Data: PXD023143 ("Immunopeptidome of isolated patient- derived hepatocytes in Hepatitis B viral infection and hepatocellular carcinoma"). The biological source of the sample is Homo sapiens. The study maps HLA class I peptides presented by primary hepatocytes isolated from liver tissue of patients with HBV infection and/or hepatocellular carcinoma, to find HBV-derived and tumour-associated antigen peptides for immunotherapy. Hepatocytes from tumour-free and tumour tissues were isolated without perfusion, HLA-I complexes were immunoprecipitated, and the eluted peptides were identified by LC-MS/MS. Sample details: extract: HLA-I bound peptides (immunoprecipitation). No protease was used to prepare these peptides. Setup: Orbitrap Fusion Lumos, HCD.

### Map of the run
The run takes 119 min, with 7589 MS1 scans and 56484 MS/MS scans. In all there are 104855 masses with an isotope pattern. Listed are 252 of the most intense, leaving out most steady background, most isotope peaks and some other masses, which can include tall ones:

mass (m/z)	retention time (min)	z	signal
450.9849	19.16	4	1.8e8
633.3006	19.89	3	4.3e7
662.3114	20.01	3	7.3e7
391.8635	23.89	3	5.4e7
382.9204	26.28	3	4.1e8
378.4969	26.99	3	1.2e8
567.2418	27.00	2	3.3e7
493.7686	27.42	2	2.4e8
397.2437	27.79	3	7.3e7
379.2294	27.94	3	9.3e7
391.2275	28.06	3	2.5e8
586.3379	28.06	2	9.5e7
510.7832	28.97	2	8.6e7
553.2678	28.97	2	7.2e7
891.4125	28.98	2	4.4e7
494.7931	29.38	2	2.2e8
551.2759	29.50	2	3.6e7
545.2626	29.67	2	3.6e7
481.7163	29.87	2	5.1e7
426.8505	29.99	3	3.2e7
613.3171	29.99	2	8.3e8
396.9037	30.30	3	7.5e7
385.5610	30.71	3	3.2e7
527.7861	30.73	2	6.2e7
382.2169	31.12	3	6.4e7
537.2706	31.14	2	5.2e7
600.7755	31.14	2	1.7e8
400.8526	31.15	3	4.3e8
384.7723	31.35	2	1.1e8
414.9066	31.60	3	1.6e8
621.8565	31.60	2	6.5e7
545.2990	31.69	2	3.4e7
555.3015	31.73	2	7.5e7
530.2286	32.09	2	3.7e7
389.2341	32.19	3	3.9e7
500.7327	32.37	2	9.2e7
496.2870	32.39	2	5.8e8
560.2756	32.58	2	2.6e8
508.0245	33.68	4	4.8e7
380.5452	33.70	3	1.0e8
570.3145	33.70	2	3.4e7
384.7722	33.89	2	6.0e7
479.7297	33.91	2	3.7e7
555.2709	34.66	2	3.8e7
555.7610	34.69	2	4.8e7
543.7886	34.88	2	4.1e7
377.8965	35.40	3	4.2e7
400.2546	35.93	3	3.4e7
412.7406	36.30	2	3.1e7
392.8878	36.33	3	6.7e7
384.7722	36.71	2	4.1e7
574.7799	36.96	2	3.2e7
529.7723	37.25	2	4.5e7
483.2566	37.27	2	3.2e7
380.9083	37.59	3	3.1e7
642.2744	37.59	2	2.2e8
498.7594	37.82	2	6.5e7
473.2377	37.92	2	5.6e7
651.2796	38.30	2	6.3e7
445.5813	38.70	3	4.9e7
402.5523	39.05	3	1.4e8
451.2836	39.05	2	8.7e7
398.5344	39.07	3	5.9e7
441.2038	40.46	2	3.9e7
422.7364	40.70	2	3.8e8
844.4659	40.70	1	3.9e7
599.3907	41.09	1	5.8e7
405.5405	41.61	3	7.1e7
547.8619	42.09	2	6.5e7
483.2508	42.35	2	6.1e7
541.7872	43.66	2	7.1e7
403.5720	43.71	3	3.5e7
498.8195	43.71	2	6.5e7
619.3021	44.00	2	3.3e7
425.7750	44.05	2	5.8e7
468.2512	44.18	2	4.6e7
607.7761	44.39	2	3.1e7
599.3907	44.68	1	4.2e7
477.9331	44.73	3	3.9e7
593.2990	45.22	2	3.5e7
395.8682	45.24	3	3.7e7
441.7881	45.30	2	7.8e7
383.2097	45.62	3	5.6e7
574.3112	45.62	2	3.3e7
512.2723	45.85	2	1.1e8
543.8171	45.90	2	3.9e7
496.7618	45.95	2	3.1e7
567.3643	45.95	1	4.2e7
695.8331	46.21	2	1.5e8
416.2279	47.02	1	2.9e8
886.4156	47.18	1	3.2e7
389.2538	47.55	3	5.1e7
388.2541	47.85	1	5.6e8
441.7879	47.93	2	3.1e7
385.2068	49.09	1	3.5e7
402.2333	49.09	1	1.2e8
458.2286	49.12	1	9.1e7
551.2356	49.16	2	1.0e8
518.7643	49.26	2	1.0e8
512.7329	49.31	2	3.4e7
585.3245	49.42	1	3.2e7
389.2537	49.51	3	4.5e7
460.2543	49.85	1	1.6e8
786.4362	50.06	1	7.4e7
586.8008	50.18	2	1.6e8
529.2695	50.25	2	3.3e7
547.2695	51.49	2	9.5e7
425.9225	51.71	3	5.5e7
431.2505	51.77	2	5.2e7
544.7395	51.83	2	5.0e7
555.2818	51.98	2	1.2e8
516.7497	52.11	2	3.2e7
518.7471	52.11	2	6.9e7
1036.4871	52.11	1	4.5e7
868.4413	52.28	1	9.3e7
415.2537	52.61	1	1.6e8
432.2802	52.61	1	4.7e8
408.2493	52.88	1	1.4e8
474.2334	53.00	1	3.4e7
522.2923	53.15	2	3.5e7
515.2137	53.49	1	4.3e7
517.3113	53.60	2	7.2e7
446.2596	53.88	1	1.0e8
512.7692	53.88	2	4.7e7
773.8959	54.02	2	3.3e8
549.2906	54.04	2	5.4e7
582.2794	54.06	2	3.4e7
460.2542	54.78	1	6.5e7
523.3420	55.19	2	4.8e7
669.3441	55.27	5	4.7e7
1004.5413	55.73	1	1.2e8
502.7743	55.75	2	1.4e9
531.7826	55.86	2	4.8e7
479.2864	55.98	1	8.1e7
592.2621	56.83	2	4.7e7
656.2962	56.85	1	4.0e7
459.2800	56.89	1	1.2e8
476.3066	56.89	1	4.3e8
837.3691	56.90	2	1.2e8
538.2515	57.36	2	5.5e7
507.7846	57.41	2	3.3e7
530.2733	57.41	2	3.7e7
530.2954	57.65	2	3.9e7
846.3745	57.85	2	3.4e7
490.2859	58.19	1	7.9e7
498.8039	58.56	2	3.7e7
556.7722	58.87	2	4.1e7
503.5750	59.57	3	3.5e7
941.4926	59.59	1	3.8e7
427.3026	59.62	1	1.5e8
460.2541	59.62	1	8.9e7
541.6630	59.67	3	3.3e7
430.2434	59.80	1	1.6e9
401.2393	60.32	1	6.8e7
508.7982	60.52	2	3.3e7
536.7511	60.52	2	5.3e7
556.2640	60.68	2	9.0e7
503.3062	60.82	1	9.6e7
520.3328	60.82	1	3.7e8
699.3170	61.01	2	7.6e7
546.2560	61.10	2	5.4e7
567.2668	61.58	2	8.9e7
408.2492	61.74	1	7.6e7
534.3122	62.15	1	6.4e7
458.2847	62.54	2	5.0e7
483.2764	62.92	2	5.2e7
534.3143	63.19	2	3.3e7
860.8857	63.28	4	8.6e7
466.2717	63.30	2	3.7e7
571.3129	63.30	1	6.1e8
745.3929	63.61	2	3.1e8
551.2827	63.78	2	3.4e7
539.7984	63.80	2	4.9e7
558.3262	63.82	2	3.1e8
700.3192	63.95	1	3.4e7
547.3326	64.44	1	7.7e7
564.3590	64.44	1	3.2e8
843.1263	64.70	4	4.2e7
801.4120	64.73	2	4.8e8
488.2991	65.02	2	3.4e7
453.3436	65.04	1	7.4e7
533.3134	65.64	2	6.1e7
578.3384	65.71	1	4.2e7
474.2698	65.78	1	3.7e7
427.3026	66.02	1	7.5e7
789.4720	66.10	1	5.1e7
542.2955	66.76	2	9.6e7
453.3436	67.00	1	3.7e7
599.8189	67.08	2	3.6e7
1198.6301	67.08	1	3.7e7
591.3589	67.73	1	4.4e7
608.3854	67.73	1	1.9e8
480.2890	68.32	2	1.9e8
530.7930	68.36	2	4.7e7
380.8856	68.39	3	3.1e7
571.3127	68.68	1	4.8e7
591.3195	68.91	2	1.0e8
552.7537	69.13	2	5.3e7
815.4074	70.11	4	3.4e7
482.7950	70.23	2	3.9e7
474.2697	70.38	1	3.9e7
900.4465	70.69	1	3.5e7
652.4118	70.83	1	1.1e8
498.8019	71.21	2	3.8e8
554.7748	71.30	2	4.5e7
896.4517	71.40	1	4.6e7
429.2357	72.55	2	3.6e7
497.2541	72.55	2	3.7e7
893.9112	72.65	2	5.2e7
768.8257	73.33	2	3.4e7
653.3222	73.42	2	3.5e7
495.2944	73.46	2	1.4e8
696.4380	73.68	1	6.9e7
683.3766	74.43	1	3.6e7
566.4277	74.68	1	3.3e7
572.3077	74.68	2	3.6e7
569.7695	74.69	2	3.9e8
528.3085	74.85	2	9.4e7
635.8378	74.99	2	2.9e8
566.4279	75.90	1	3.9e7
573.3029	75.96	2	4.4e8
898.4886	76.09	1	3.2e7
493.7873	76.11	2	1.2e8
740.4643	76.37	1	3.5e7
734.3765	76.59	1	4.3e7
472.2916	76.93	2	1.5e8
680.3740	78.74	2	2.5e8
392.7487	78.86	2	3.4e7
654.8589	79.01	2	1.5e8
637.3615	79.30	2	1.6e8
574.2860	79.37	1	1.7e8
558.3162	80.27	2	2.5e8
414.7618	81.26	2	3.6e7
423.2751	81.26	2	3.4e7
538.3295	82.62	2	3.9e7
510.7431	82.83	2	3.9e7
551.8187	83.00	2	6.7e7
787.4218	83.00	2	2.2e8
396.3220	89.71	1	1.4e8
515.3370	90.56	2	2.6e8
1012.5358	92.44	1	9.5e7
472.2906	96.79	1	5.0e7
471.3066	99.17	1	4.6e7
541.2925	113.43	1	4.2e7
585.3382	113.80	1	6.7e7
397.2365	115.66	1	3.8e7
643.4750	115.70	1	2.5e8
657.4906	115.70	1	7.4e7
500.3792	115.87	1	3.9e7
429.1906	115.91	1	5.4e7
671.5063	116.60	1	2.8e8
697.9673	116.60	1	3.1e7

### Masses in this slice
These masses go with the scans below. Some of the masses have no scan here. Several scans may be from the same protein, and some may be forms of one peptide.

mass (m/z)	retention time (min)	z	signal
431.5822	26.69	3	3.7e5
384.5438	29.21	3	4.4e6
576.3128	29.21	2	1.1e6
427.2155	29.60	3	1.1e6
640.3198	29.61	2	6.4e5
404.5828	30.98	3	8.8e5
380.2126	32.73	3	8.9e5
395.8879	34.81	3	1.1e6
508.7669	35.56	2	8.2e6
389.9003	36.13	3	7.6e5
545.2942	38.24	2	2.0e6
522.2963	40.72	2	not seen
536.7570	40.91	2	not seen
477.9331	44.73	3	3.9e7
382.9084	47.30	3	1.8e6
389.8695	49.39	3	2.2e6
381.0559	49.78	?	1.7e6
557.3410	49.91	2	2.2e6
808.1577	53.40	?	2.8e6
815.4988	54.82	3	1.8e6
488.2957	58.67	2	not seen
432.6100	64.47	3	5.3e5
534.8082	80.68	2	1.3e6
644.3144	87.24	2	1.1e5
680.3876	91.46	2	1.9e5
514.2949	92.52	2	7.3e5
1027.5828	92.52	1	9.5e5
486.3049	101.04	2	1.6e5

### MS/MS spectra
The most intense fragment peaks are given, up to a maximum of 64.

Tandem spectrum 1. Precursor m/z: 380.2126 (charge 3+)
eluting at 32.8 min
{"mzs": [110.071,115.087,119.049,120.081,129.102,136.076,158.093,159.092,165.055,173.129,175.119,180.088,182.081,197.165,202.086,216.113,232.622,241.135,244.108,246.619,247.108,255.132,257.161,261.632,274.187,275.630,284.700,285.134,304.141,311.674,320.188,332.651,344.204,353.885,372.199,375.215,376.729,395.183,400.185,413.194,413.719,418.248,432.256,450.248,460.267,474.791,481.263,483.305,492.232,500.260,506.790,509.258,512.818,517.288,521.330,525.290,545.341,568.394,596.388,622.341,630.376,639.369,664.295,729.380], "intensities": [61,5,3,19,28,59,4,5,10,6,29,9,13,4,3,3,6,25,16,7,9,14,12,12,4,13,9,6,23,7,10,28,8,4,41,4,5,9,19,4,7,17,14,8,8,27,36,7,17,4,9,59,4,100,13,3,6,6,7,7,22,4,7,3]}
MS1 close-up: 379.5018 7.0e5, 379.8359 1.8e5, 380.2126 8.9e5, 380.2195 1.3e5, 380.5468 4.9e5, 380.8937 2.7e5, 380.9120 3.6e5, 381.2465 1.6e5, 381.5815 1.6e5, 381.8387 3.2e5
Fragment assignments:
y1	175.119
y2	274.187
y3	460.267
y4	517.288
y5	630.376
b3	372.199
b4	509.258
b4++	255.132
b5	622.341
b5++	311.674
y1-NH3	158.093
y2-NH3	257.161
y4-NH3	500.260
b4-NH3	492.232
b4-NH3++	246.619
a3	344.204
a4	481.263
internal GW-CO	216.113
internal GW	244.108
imm. H	110.071
imm. W	159.092
Interpretation: RTNHIGWVR, probability 0.99
Probable co-eluting peptide: VLRNIIKER/3 at m/z 380.91, with y3 432.256, b4 483.305, y4 545.341, b5 596.388

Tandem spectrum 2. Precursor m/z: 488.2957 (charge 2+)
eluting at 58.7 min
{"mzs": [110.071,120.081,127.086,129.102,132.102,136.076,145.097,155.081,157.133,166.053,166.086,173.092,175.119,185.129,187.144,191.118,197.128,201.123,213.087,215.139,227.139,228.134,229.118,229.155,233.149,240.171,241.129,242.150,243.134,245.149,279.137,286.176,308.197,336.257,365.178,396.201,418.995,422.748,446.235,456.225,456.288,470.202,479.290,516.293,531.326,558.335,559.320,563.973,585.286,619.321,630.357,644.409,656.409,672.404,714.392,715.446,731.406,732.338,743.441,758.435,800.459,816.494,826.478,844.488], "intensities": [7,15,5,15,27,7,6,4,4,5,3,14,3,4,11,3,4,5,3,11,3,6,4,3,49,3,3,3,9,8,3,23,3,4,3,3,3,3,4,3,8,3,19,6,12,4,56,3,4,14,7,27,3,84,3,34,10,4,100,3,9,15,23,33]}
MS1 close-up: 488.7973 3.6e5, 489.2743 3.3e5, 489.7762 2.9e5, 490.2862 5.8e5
Fragment assignments:
y1	132.102
y2	233.149
b4	446.235
b5	559.320
b6	672.404
b7	743.441
b8	844.488
b8++	422.748
y2-H2O	215.139
y3-H2O	286.176
b2-NH3	241.129
b8-H2O	826.478
a5	531.326
a6	644.409
a7	715.446
a8	816.494
prec-H2O++	479.290
internal AT-CO	145.097
internal AT-H2O	155.081
internal IA-CO	157.133
internal AT	173.092
internal IA	185.129
internal SI	201.123
Interpretation: TRTSIIATI, probability 0.99

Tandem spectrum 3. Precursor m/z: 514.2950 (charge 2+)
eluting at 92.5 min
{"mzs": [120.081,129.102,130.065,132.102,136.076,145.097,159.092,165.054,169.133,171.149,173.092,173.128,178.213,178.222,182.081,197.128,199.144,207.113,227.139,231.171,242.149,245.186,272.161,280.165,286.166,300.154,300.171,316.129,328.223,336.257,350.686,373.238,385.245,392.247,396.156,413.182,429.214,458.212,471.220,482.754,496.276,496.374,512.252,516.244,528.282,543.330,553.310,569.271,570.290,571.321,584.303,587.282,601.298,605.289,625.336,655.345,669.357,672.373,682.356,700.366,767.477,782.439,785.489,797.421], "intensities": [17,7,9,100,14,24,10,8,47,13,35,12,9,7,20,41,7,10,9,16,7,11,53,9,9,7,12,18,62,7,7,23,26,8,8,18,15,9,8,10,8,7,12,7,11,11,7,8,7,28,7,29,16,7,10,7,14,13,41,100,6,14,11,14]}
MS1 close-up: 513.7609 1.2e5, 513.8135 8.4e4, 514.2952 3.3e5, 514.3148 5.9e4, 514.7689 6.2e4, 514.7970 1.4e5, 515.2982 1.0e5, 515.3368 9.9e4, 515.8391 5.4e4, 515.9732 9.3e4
Fragment assignments:
y1	132.102
y2	231.171
y3	328.223
b2	173.092
b3	272.161
b4	385.245
b5	571.321
b6	700.366
b7	797.421
y5-H2O	625.336
b5-H2O	553.310
b6-H2O	682.356
a2	145.097
a5	543.330
a6	672.373
internal PV-CO	169.133
internal PV	197.128
internal IW	300.171
internal WE	316.129
internal WEP	413.182
internal IWE	429.214
internal WEPV	512.252
internal VIWE	528.282
imm. W	159.092
Interpretation: TAVIWEPVL, probability 0.99

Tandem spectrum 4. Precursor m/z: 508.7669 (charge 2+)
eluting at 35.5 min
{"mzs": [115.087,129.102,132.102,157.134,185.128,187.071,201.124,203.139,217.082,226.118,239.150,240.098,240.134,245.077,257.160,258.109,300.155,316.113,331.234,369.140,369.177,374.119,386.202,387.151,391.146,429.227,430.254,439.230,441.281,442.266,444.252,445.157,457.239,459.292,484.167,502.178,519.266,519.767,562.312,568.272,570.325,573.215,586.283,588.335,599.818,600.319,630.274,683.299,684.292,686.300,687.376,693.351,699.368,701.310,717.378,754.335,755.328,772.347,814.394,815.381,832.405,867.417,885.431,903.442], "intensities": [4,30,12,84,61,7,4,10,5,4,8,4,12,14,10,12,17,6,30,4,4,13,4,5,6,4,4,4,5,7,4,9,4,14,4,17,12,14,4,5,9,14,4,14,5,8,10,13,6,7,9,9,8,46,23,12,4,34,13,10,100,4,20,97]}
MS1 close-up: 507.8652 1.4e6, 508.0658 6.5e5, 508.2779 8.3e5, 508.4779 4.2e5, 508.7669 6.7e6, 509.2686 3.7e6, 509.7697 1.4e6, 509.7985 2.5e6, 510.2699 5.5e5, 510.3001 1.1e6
Fragment assignments:
y1	132.102
y2	203.139
y3	331.234
y4	459.292
y5	588.335
y6	717.378
y7	832.405
y8	903.442
b2	185.128
b3	300.155
b6	686.300
b7	814.394
b8	885.431
y4-H2O	441.281
y4-NH3	442.266
y5-H2O	570.325
y6-H2O	699.368
y7-NH3	815.381
b8-H2O	867.417
a2	157.134
internal AD	187.071
internal DE-CO	217.082
internal EQ-H2O	240.098
internal DE	245.077
internal QK	257.160
internal EQ	258.109
internal ADE	316.113
internal EEQ-H2O	369.140
internal DEE	374.119
internal EQK	386.202
internal EEQ	387.151
internal ADEE	445.157
internal EQKA	457.239
internal DEEQ	502.178
Interpretation: IADEEQKAL, probability 0.99

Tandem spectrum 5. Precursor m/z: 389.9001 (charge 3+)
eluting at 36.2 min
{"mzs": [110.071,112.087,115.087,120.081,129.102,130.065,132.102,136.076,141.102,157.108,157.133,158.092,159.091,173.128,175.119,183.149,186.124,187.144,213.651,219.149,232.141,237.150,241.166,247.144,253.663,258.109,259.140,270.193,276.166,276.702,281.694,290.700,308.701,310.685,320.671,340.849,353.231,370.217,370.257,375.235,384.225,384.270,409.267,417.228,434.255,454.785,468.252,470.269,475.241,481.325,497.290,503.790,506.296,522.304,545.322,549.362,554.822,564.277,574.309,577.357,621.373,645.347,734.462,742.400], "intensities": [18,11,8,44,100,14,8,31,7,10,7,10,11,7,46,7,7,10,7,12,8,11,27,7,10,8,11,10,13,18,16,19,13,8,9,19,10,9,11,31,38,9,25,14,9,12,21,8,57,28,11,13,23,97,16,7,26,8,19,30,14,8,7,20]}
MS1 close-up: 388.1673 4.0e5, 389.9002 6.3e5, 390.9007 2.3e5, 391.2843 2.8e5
Fragment assignments:
y1	175.119
y2	232.141
y4	475.241
y5	574.309
y6	645.347
y7	742.400
y9++	506.296
b2	270.193
b3++	213.651
b9++	497.290
y1-H2O	157.108
y1-NH3	158.092
b3-NH3	409.267
b4-NH3++	253.663
b5-NH3	577.357
prec-NH3+++	384.225
imm. R-NH3	112.087
imm. W	159.091
Interpretation: RIRPAVGWGR, probability 0.99
Probable co-eluting peptide: RLM[Oxidation]KVFVTR/3 at m/z 389.23, with y2 276.166, y3 375.235, b3 417.228, y4 522.304, b4 545.322, y5 621.373

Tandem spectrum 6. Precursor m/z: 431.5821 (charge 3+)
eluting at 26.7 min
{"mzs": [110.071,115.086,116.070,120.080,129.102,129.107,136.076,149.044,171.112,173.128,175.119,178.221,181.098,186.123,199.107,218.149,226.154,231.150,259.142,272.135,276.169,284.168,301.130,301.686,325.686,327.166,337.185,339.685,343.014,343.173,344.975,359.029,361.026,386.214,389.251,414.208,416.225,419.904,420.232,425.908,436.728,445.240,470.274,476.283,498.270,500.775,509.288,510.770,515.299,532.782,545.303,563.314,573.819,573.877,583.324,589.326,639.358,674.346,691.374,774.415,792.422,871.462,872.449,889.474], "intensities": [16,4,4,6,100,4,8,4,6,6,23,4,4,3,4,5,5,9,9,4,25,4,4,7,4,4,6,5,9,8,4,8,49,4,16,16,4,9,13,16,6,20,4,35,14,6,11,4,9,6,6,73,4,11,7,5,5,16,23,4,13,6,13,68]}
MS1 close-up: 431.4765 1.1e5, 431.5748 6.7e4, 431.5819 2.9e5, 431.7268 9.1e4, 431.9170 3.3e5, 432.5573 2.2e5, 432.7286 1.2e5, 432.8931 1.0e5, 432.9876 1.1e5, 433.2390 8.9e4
Fragment assignments:
y1	175.119
y3	389.251
y4	476.283
y5	563.314
y6	691.374
y7	792.422
y8	889.474
y8++	445.240
b2	276.169
b5++	301.686
b9++	509.288
y3-H2O++	186.123
y5-H2O	545.303
y6-NH3	674.346
y6-H2O++	337.185
y7-H2O	774.415
y8-H2O	871.462
y8-NH3	872.449
y8-NH3++	436.728
y10-H2O++	573.819
b2-NH3	259.142
b9-NH3++	500.775
prec-NH3+++	425.908
internal PT-CO	171.112
internal PT-H2O	181.098
internal PT	199.107
internal KP	226.154
internal PTQ	327.166
imm. F	120.080
Interpretation: KFKPTQSSLTR, probability 0.99

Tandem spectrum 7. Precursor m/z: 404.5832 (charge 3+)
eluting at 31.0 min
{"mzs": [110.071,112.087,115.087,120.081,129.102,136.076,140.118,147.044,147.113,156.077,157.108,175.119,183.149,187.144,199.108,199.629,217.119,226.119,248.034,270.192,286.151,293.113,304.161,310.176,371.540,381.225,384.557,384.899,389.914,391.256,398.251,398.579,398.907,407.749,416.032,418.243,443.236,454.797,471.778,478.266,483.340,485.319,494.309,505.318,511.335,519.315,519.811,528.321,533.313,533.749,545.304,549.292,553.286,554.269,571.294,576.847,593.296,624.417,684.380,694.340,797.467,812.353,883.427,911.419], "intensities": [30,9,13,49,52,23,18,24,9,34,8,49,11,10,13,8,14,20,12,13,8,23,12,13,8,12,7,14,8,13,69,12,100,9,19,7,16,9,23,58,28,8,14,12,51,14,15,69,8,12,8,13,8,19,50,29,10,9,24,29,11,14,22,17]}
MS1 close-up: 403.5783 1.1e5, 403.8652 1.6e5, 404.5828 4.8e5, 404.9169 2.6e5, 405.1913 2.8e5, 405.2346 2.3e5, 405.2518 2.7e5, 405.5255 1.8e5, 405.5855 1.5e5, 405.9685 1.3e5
Fragment assignments:
y1	175.119
y2	304.161
y6++	407.749
y7++	471.778
y8++	528.321
b2	270.192
b3	398.251
b3++	199.629
b4	511.335
b5	624.417
b7++	454.797
b8++	519.315
y1-H2O	157.108
y2-H2O	286.151
y3-NH3	443.236
y4-NH3	571.294
y5-NH3	684.380
y6-NH3	797.467
y8-NH3++	519.811
b3-NH3	381.225
b4-NH3	494.309
a4	483.340
prec-H2O+++	398.579
prec-NH3+++	398.907
imm. R-NH3	112.087
Interpretation: RLQIIQRER, probability 0.99

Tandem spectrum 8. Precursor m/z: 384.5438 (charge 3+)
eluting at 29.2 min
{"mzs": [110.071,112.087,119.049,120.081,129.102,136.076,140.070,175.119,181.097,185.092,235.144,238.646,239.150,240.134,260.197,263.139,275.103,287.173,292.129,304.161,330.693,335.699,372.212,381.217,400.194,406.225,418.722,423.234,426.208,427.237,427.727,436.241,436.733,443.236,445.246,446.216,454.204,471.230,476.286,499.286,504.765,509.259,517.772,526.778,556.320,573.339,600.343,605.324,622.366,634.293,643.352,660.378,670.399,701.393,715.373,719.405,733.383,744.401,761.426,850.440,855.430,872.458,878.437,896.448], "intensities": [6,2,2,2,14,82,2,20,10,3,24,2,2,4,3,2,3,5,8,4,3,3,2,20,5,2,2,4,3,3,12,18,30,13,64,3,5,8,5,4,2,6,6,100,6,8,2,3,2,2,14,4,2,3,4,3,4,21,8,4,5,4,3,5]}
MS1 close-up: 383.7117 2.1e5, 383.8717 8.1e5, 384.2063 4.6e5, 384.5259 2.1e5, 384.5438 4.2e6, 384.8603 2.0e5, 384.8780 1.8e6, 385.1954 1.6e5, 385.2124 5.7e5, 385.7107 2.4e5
Fragment assignments:
y1	175.119
y2	304.161
y5	660.378
y5++	330.693
y6	761.426
y6++	381.217
y7++	445.246
y8++	526.778
b2	263.139
y3-NH3	443.236
y4-NH3	556.320
y5-NH3	643.352
y6-NH3	744.401
y6-H2O++	372.212
y7-NH3	872.458
y7-H2O++	436.241
y7-NH3++	436.733
y8-H2O++	517.772
a2	235.144
internal YQ	292.129
imm. R-NH3	112.087
imm. Y	136.076
Interpretation: VYQTSLRER, probability 0.99

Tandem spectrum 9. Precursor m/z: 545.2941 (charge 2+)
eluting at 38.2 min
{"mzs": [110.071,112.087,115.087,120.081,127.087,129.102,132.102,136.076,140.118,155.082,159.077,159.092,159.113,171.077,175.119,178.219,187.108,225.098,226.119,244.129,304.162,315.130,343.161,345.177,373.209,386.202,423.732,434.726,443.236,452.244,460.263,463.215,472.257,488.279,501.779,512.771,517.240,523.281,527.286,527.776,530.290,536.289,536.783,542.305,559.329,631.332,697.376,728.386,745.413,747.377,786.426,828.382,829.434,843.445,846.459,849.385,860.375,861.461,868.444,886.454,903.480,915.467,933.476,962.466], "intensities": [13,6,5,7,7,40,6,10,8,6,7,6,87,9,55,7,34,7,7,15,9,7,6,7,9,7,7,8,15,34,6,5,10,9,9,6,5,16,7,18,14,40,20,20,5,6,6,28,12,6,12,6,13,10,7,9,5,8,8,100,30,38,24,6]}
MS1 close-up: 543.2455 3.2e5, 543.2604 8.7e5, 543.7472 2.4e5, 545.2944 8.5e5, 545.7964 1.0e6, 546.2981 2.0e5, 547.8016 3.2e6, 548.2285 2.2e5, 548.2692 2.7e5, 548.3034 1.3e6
Fragment assignments:
y1	175.119
y2	304.162
y3	460.263
y4	559.329
y5	745.413
y5++	373.209
y6	846.459
y6++	423.732
y7	903.480
y7++	452.244
y8++	501.779
b2	187.108
b3	244.129
b4	345.177
b7	786.426
b8	915.467
y3-NH3	443.236
y4-NH3	542.305
y5-NH3	728.386
y6-NH3	829.434
y7-NH3	886.454
b3-H2O	226.119
a2	159.113
prec-H2O++	536.289
prec-NH3++	536.783
internal GT	159.077
imm. R-NH3	112.087
imm. W	159.092
Interpretation: SVGTWVRER, probability 0.99

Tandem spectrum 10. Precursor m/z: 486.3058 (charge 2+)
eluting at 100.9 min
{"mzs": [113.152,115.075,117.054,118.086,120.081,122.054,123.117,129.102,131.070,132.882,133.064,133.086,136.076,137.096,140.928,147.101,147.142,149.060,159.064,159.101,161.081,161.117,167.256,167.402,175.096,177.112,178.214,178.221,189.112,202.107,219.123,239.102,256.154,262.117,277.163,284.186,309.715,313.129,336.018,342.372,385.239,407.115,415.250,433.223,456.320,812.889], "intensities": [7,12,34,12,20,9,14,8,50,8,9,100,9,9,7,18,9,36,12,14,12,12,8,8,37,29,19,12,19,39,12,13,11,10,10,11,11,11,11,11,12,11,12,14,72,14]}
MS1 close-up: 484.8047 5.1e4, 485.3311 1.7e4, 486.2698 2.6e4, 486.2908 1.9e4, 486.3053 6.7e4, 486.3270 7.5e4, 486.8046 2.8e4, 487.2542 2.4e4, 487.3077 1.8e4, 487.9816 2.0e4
Fragment assignments: no ion series assigned
Interpretation: unknown

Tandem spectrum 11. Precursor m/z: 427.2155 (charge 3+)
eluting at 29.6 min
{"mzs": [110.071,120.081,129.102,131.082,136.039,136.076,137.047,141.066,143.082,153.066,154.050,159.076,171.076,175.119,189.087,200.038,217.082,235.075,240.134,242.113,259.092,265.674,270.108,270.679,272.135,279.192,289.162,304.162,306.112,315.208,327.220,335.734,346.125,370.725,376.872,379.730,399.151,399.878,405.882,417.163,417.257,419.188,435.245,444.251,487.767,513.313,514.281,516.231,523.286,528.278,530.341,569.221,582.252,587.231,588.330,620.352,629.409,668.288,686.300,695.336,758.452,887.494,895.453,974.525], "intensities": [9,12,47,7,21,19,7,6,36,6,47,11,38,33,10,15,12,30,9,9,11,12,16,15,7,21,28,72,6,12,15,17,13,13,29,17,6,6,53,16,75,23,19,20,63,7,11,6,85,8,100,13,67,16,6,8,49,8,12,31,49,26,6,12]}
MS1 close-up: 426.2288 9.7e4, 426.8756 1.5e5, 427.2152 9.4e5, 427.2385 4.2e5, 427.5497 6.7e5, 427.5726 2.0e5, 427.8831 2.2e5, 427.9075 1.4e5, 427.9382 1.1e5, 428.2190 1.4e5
Fragment assignments:
y1	175.119
y2	289.162
y3	417.257
y4	530.341
y4++	265.674
y5	629.409
y5++	315.208
y6	758.452
y6++	379.730
y7	887.494
y7++	444.251
y8	974.525
y8++	487.767
y9++	523.286
b2	235.075
b3	306.112
y2-NH3	272.135
y4-NH3	513.313
y6-H2O++	370.725
y7-H2O++	435.245
y9-H2O++	514.281
b2-CH4SO	171.076
b3-CH4SO	242.113
b6-CH4SO	587.231
b7-CH4SO	686.300
prec-CH4SO+++	405.882
internal AS-CO	131.082
internal AS-H2O	141.066
internal AS	159.076
internal SE-CO	189.087
internal SE	217.082
internal EE	259.092
internal SEE	346.125
internal ASEE	417.163
Interpretation: SM[Oxidation]ASEEVLKNR, probability 0.99
Probable co-eluting peptide: KQKSILYDER/3 at m/z 427.24, with y2 304.162, y3 419.188, y4 582.252, y5 695.336, y7 895.453

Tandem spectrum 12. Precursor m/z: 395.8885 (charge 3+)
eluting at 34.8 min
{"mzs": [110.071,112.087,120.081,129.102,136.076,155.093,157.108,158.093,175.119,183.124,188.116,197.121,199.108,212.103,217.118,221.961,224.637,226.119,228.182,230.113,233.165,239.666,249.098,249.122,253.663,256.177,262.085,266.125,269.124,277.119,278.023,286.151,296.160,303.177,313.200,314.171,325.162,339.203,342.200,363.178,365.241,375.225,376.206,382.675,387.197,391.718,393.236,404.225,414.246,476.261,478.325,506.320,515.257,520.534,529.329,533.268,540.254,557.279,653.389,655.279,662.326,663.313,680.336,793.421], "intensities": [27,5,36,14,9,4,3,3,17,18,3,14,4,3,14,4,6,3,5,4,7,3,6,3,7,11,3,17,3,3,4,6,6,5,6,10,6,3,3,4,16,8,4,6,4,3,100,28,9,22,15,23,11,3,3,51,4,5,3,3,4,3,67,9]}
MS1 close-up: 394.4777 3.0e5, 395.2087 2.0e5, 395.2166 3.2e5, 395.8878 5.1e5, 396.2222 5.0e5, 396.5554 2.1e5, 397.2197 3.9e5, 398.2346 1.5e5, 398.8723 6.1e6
Fragment assignments:
y1	175.119
y2	303.177
y3	404.225
y4	533.268
y5	680.336
y6	793.421
b2	256.177
b3	393.236
b3++	197.121
b4	506.320
b4++	253.663
b5	653.389
b6++	391.718
y1-H2O	157.108
y1-NH3	158.093
y2-NH3	286.151
y3-NH3	387.197
y4-H2O	515.257
y5-H2O	662.326
y5-NH3	663.313
b2-NH3++	120.081
b3-H2O	375.225
b3-NH3	376.206
b3-H2O++	188.116
a2	228.182
a3	365.241
a4	478.325
internal TQ-H2O	212.103
internal TQ	230.113
internal FE-CO	249.122
internal FE	277.119
imm. H	110.071
imm. R-NH3	112.087
Interpretation: RVHLFETQR, probability 0.99

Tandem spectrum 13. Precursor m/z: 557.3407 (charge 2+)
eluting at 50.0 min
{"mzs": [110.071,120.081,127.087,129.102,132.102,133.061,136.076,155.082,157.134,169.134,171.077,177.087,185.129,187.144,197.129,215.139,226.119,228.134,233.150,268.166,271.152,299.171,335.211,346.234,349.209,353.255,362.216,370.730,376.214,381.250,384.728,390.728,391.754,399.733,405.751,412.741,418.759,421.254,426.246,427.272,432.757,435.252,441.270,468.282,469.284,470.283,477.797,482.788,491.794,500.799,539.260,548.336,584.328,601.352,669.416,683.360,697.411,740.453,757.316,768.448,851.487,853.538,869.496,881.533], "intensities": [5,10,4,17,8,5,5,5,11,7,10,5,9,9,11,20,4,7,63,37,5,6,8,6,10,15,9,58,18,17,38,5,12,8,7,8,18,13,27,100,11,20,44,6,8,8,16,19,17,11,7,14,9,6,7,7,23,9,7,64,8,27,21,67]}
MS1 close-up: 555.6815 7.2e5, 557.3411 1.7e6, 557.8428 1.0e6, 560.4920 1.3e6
Fragment assignments:
y1	132.102
y2	233.150
y3	346.234
b2	271.152
b4	470.283
b5	584.328
b6	697.411
b6++	349.209
b7	768.448
b7++	384.728
b8	881.533
b8++	441.270
b9++	491.794
y2-H2O	215.139
b7-NH3++	376.214
b8-NH3++	432.757
b9-H2O++	482.788
a6	669.416
a7	740.453
a8	853.538
prec-H2O++	548.336
internal LA-CO	157.134
internal LA	185.129
internal NL	228.134
internal NLA	299.171
Interpretation: NRAKNLAITL, probability 0.99

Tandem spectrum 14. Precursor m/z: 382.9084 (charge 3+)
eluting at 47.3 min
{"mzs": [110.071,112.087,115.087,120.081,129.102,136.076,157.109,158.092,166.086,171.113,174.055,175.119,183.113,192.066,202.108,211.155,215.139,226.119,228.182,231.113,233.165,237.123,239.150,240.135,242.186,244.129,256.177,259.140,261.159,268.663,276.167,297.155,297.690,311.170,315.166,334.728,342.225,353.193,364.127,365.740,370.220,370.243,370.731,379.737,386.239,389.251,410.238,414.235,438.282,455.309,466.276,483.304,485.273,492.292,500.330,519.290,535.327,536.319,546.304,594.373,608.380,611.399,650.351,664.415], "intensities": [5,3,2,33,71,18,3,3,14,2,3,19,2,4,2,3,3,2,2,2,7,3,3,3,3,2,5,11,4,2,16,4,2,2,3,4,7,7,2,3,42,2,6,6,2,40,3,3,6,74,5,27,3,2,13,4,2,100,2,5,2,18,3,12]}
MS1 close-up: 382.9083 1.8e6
Fragment assignments:
y1	175.119
y2	276.167
y3	389.251
y4	536.319
y4++	268.663
y5	664.415
b2	256.177
b3	370.220
b4	483.304
b5	611.399
b6++	379.737
y1-H2O	157.109
y1-NH3	158.092
y2-NH3	259.140
y4-NH3	519.290
b2-NH3	239.150
b2-NH3++	120.081
b3-NH3	353.193
b4-NH3	466.276
b5-NH3	594.373
b5-NH3++	297.690
b6-H2O++	370.731
a2	228.182
a3	342.225
a4	455.309
internal LT	215.139
internal FL-CO	233.165
internal LK	242.186
internal FL	261.159
imm. R-NH3	112.087
Interpretation: RVNLKFLTR, probability 0.99

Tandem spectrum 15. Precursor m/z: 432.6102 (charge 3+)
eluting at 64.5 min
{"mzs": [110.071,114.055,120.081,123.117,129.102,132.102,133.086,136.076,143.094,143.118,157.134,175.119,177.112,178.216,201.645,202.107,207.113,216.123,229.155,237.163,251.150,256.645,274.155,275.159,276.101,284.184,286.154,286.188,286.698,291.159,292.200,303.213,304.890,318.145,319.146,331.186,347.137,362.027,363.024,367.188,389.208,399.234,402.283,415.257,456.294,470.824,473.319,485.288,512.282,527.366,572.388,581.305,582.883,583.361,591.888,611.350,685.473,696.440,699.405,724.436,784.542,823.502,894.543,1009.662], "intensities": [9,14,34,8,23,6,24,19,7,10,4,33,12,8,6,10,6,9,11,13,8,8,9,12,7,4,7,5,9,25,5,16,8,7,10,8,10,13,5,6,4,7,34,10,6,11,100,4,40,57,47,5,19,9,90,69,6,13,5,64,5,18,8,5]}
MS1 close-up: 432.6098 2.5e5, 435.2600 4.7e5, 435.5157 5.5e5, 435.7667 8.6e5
Fragment assignments:
y1	175.119
y2	303.213
y3	402.283
y3++	201.645
y4	473.319
y4++	237.163
y5	572.388
y5++	286.698
y6	685.473
y7	784.542
y8++	470.824
y9++	527.366
y10++	591.888
b1	114.055
b4	512.282
b4++	256.645
b5	611.350
b6	724.436
b7	823.502
b8	894.543
y2-NH3	286.188
y4-NH3	456.294
y10-H2O++	582.883
a6	696.440
internal ELR	399.234
Interpretation: [Acetyl]-AELRVLVAVKR, probability 0.99

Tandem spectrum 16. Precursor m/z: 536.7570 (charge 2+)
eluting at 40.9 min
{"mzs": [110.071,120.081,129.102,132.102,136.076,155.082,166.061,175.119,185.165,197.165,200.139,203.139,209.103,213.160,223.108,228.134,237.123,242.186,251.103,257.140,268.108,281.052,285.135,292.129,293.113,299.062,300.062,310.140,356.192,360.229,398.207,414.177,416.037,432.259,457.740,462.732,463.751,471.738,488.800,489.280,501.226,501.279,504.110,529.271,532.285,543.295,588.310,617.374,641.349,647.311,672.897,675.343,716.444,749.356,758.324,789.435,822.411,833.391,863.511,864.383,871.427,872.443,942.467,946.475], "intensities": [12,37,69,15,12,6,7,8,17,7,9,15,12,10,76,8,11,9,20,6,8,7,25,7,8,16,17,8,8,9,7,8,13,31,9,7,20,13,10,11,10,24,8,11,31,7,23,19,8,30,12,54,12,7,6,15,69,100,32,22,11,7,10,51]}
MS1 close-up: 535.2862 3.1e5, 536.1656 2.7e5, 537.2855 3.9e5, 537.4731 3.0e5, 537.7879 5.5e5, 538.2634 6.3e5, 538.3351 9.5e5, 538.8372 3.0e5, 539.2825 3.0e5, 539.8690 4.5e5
Fragment assignments:
y1	175.119
y4	501.279
y5	588.310
y6	675.343
y7	822.411
b2	251.103
a2	223.108
imm. F	120.081
imm. Y	136.076
Interpretation: SYFSSPTQR, probability 0.95

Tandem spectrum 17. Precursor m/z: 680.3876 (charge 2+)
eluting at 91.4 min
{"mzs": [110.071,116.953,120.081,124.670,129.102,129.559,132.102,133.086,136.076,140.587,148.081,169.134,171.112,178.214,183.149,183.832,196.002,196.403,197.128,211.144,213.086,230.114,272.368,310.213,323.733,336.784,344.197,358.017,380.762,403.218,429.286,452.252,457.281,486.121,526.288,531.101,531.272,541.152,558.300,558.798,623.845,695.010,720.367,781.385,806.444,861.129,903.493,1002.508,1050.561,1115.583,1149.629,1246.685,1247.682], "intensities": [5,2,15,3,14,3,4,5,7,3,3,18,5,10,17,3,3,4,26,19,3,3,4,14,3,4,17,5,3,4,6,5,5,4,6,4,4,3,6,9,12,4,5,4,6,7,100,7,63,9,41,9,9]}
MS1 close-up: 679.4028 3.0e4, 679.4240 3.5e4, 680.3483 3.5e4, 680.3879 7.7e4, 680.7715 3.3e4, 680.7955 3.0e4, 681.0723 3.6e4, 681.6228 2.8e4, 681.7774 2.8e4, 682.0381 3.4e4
Fragment assignments:
y1	132.102
y6	806.444
y7	903.493
y7++	452.252
y8	1050.561
y9	1149.629
y10	1246.685
y10++	623.845
b2	211.144
b3	310.213
b4	457.281
b9	1115.583
b9++	558.300
a2	183.149
a4	429.286
internal PV-CO	169.134
internal PV	197.128
internal PVF	344.197
imm. F	120.081
y10 iso1	1247.682
Interpretation: LPVFPFREELL, probability 0.99

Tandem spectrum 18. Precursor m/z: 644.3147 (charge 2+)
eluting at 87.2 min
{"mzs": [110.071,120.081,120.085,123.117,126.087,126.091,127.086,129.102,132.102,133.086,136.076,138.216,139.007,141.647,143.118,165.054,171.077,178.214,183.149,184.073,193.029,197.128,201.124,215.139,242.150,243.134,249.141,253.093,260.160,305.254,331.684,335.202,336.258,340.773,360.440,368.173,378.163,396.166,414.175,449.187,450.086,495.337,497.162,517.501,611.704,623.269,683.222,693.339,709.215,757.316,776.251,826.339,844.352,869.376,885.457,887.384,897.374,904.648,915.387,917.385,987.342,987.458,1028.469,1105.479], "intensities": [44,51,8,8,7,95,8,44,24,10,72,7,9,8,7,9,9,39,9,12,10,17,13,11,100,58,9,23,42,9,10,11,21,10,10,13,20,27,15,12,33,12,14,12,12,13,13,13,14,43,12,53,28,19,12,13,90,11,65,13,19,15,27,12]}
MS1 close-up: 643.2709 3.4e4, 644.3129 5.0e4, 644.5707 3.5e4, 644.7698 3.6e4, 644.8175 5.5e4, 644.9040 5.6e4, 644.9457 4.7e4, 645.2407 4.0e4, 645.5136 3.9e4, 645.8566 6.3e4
Fragment assignments:
y1	132.102
y2	260.160
b2	253.093
b4	497.162
b6	757.316
b7	844.352
b8	915.387
b9	1028.469
y2-H2O	242.150
y2-NH3	243.134
b7-H2O	826.339
b8-H2O	897.374
b8-H2O++	449.187
a8	887.384
imm. H	110.071
imm. F	120.081
Interpretation: DHEDFLSAIQL, probability 0.99

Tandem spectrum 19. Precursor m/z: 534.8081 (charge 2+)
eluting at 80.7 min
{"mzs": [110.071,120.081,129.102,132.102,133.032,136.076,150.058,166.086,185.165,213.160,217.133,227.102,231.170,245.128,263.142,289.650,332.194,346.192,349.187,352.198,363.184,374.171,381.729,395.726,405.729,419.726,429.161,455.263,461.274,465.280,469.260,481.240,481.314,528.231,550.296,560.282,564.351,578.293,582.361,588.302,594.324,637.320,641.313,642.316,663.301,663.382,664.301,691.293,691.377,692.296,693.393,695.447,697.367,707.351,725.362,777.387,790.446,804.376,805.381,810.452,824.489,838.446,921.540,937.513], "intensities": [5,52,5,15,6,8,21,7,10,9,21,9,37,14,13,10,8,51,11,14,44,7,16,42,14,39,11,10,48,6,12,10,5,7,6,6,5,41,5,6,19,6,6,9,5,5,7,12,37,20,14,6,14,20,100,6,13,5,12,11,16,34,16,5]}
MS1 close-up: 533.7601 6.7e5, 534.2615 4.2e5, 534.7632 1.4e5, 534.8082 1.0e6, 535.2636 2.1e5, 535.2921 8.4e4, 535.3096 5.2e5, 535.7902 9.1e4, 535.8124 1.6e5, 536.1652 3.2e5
Fragment assignments:
y1	132.102
y2	231.170
y4	481.314
y5	582.361
y6	695.447
y7	824.489
y8	921.540
y8++	461.274
b2	245.128
b3	374.171
b5	588.302
b6	725.362
b6++	363.184
b7	838.446
b7++	419.726
b8	937.513
b8++	469.260
y2-H2O	213.160
y5-H2O	564.351
b6-H2O	707.351
a2	217.133
a6	697.367
a7	810.452
internal PE	227.102
internal ITH	352.198
internal ITHI	465.280
internal EITH	481.240
internal PEITH	578.293
internal PEITHI	691.377
imm. H	110.071
imm. F	120.081
Interpretation: FPEITHIVI, probability 0.99

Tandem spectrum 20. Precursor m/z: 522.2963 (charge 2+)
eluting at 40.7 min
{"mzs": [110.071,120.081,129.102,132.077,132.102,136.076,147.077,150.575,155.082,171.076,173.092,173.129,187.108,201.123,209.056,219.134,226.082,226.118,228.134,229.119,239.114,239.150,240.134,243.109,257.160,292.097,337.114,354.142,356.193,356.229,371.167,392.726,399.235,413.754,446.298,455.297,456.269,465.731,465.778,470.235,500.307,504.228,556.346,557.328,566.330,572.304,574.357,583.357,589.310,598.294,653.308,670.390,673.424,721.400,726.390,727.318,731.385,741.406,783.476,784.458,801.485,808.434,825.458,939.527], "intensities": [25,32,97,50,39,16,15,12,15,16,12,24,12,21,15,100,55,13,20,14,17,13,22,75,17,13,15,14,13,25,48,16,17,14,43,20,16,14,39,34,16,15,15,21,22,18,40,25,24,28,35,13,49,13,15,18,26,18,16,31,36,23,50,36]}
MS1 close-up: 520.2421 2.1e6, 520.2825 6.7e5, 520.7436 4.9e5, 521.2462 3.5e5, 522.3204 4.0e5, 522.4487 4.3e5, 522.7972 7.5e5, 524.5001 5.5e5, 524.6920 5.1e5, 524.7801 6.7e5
Fragment assignments:
y1	132.102
y2	219.134
y4	446.298
y5	574.357
y6	673.424
y7	801.485
b2	243.109
b3	371.167
b4	470.235
b5	598.294
b6	726.390
b7	825.458
y2-H2O	201.123
y5-H2O	556.346
y5-NH3	557.328
y7-H2O	783.476
y7-NH3	784.458
y8-H2O++	456.269
b2-NH3	226.082
b3-NH3	354.142
b7-NH3	808.434
internal VS	187.108
internal QV	228.134
internal QK	257.160
internal QQV	356.193
internal VQK	356.229
internal VQKV	455.297
Interpretation: NQQVQKVSL, probability 0.99

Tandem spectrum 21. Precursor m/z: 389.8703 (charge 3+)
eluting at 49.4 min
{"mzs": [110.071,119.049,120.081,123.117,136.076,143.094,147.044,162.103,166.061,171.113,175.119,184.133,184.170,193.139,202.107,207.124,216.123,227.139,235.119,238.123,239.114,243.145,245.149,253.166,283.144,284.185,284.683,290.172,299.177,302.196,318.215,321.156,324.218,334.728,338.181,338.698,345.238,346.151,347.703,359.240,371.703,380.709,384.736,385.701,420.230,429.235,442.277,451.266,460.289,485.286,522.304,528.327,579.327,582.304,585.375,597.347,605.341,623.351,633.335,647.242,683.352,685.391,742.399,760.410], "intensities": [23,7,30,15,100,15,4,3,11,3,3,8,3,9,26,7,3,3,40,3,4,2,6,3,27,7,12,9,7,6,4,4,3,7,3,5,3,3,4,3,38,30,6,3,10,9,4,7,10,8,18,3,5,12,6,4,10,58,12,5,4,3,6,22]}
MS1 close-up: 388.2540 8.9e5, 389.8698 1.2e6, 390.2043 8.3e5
Fragment assignments:
y2	338.181
y3	451.266
y4	522.304
y5	623.351
y6	760.410
y6++	380.709
y7++	429.235
y2-NH3	321.156
y5-H2O	605.341
y6-H2O	742.399
y6-H2O++	371.703
y7-H2O++	420.230
a2	283.144
internal PH-CO	207.124
internal PH	235.119
internal HT	239.114
internal TAIR	442.277
imm. H	110.071
imm. F	120.081
imm. Y	136.076
Interpretation: YFPHTAIRY, probability 0.99

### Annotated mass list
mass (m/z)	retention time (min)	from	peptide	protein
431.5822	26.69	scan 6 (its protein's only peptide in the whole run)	KFKPTQSSLTR	ZNF638 (rests on one peptide)
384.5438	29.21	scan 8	VYQTSLRER	RC3H2
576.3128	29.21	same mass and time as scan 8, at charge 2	VYQTSLRER	RC3H2
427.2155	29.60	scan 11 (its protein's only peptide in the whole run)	SM[Oxidation]ASEEVLKNR	NUP50 (rests on one peptide)
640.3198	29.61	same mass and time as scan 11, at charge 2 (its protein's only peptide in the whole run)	SM[Oxidation]ASEEVLKNR	NUP50 (rests on one peptide)
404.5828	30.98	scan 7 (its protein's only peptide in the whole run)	RLQIIQRER	INVS (rests on one peptide)
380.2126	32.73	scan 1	RTNHIGWVR	FMNL3 (or a close relative)
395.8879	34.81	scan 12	RVHLFETQR	RC3H2
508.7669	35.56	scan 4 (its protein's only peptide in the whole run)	IADEEQKAL	TRIM44 (rests on one peptide)
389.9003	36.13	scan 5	RIRPAVGWGR	LOXL3
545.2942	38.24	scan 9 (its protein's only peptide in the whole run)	SVGTWVRER	KANK2 (rests on one peptide)
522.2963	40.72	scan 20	NQQVQKVSL	CORO7
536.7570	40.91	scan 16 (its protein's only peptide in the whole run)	SYFSSPTQR	PKHD1L1 (rests on one peptide)
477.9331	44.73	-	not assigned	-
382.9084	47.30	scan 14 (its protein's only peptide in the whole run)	RVNLKFLTR	RPS19BP1 (rests on one peptide)
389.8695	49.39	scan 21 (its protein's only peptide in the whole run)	YFPHTAIRY	NFIC (rests on one peptide)
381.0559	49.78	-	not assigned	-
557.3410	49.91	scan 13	NRAKNLAITL	FMNL3 (or a close relative)
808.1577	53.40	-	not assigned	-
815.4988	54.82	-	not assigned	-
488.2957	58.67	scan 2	TRTSIIATI	KIF11
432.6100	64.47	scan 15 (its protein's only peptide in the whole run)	[Acetyl]-AELRVLVAVKR	ETFB (rests on one peptide)
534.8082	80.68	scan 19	FPEITHIVI	JAK1
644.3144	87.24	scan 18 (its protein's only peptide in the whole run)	DHEDFLSAIQL	EEF1AKMT4 (rests on one peptide)
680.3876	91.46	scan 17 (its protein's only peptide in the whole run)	LPVFPFREELL	DHX16 (rests on one peptide)
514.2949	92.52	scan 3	TAVIWEPVL	CORO7
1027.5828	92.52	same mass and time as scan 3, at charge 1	TAVIWEPVL	CORO7
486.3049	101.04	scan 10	not assigned	-

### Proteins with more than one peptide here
- Scans 1 and 13: 2 peptides of Formin-like protein 3 (FMNL3, Q8IVF7). These scans cover residues 118-126 and 642-651 of its 1028 residues. Each could also come from a close relative.
- Scans 3 and 20: 2 peptides of Coronin-7 (CORO7, P57737). These scans cover residues 377-385 and 831-839 of its 925 residues.
- Scans 8 and 12: 2 peptides of Roquin-2 (RC3H2, Q9HBD1). These scans cover residues 727-735 and 877-885 of its 1191 residues.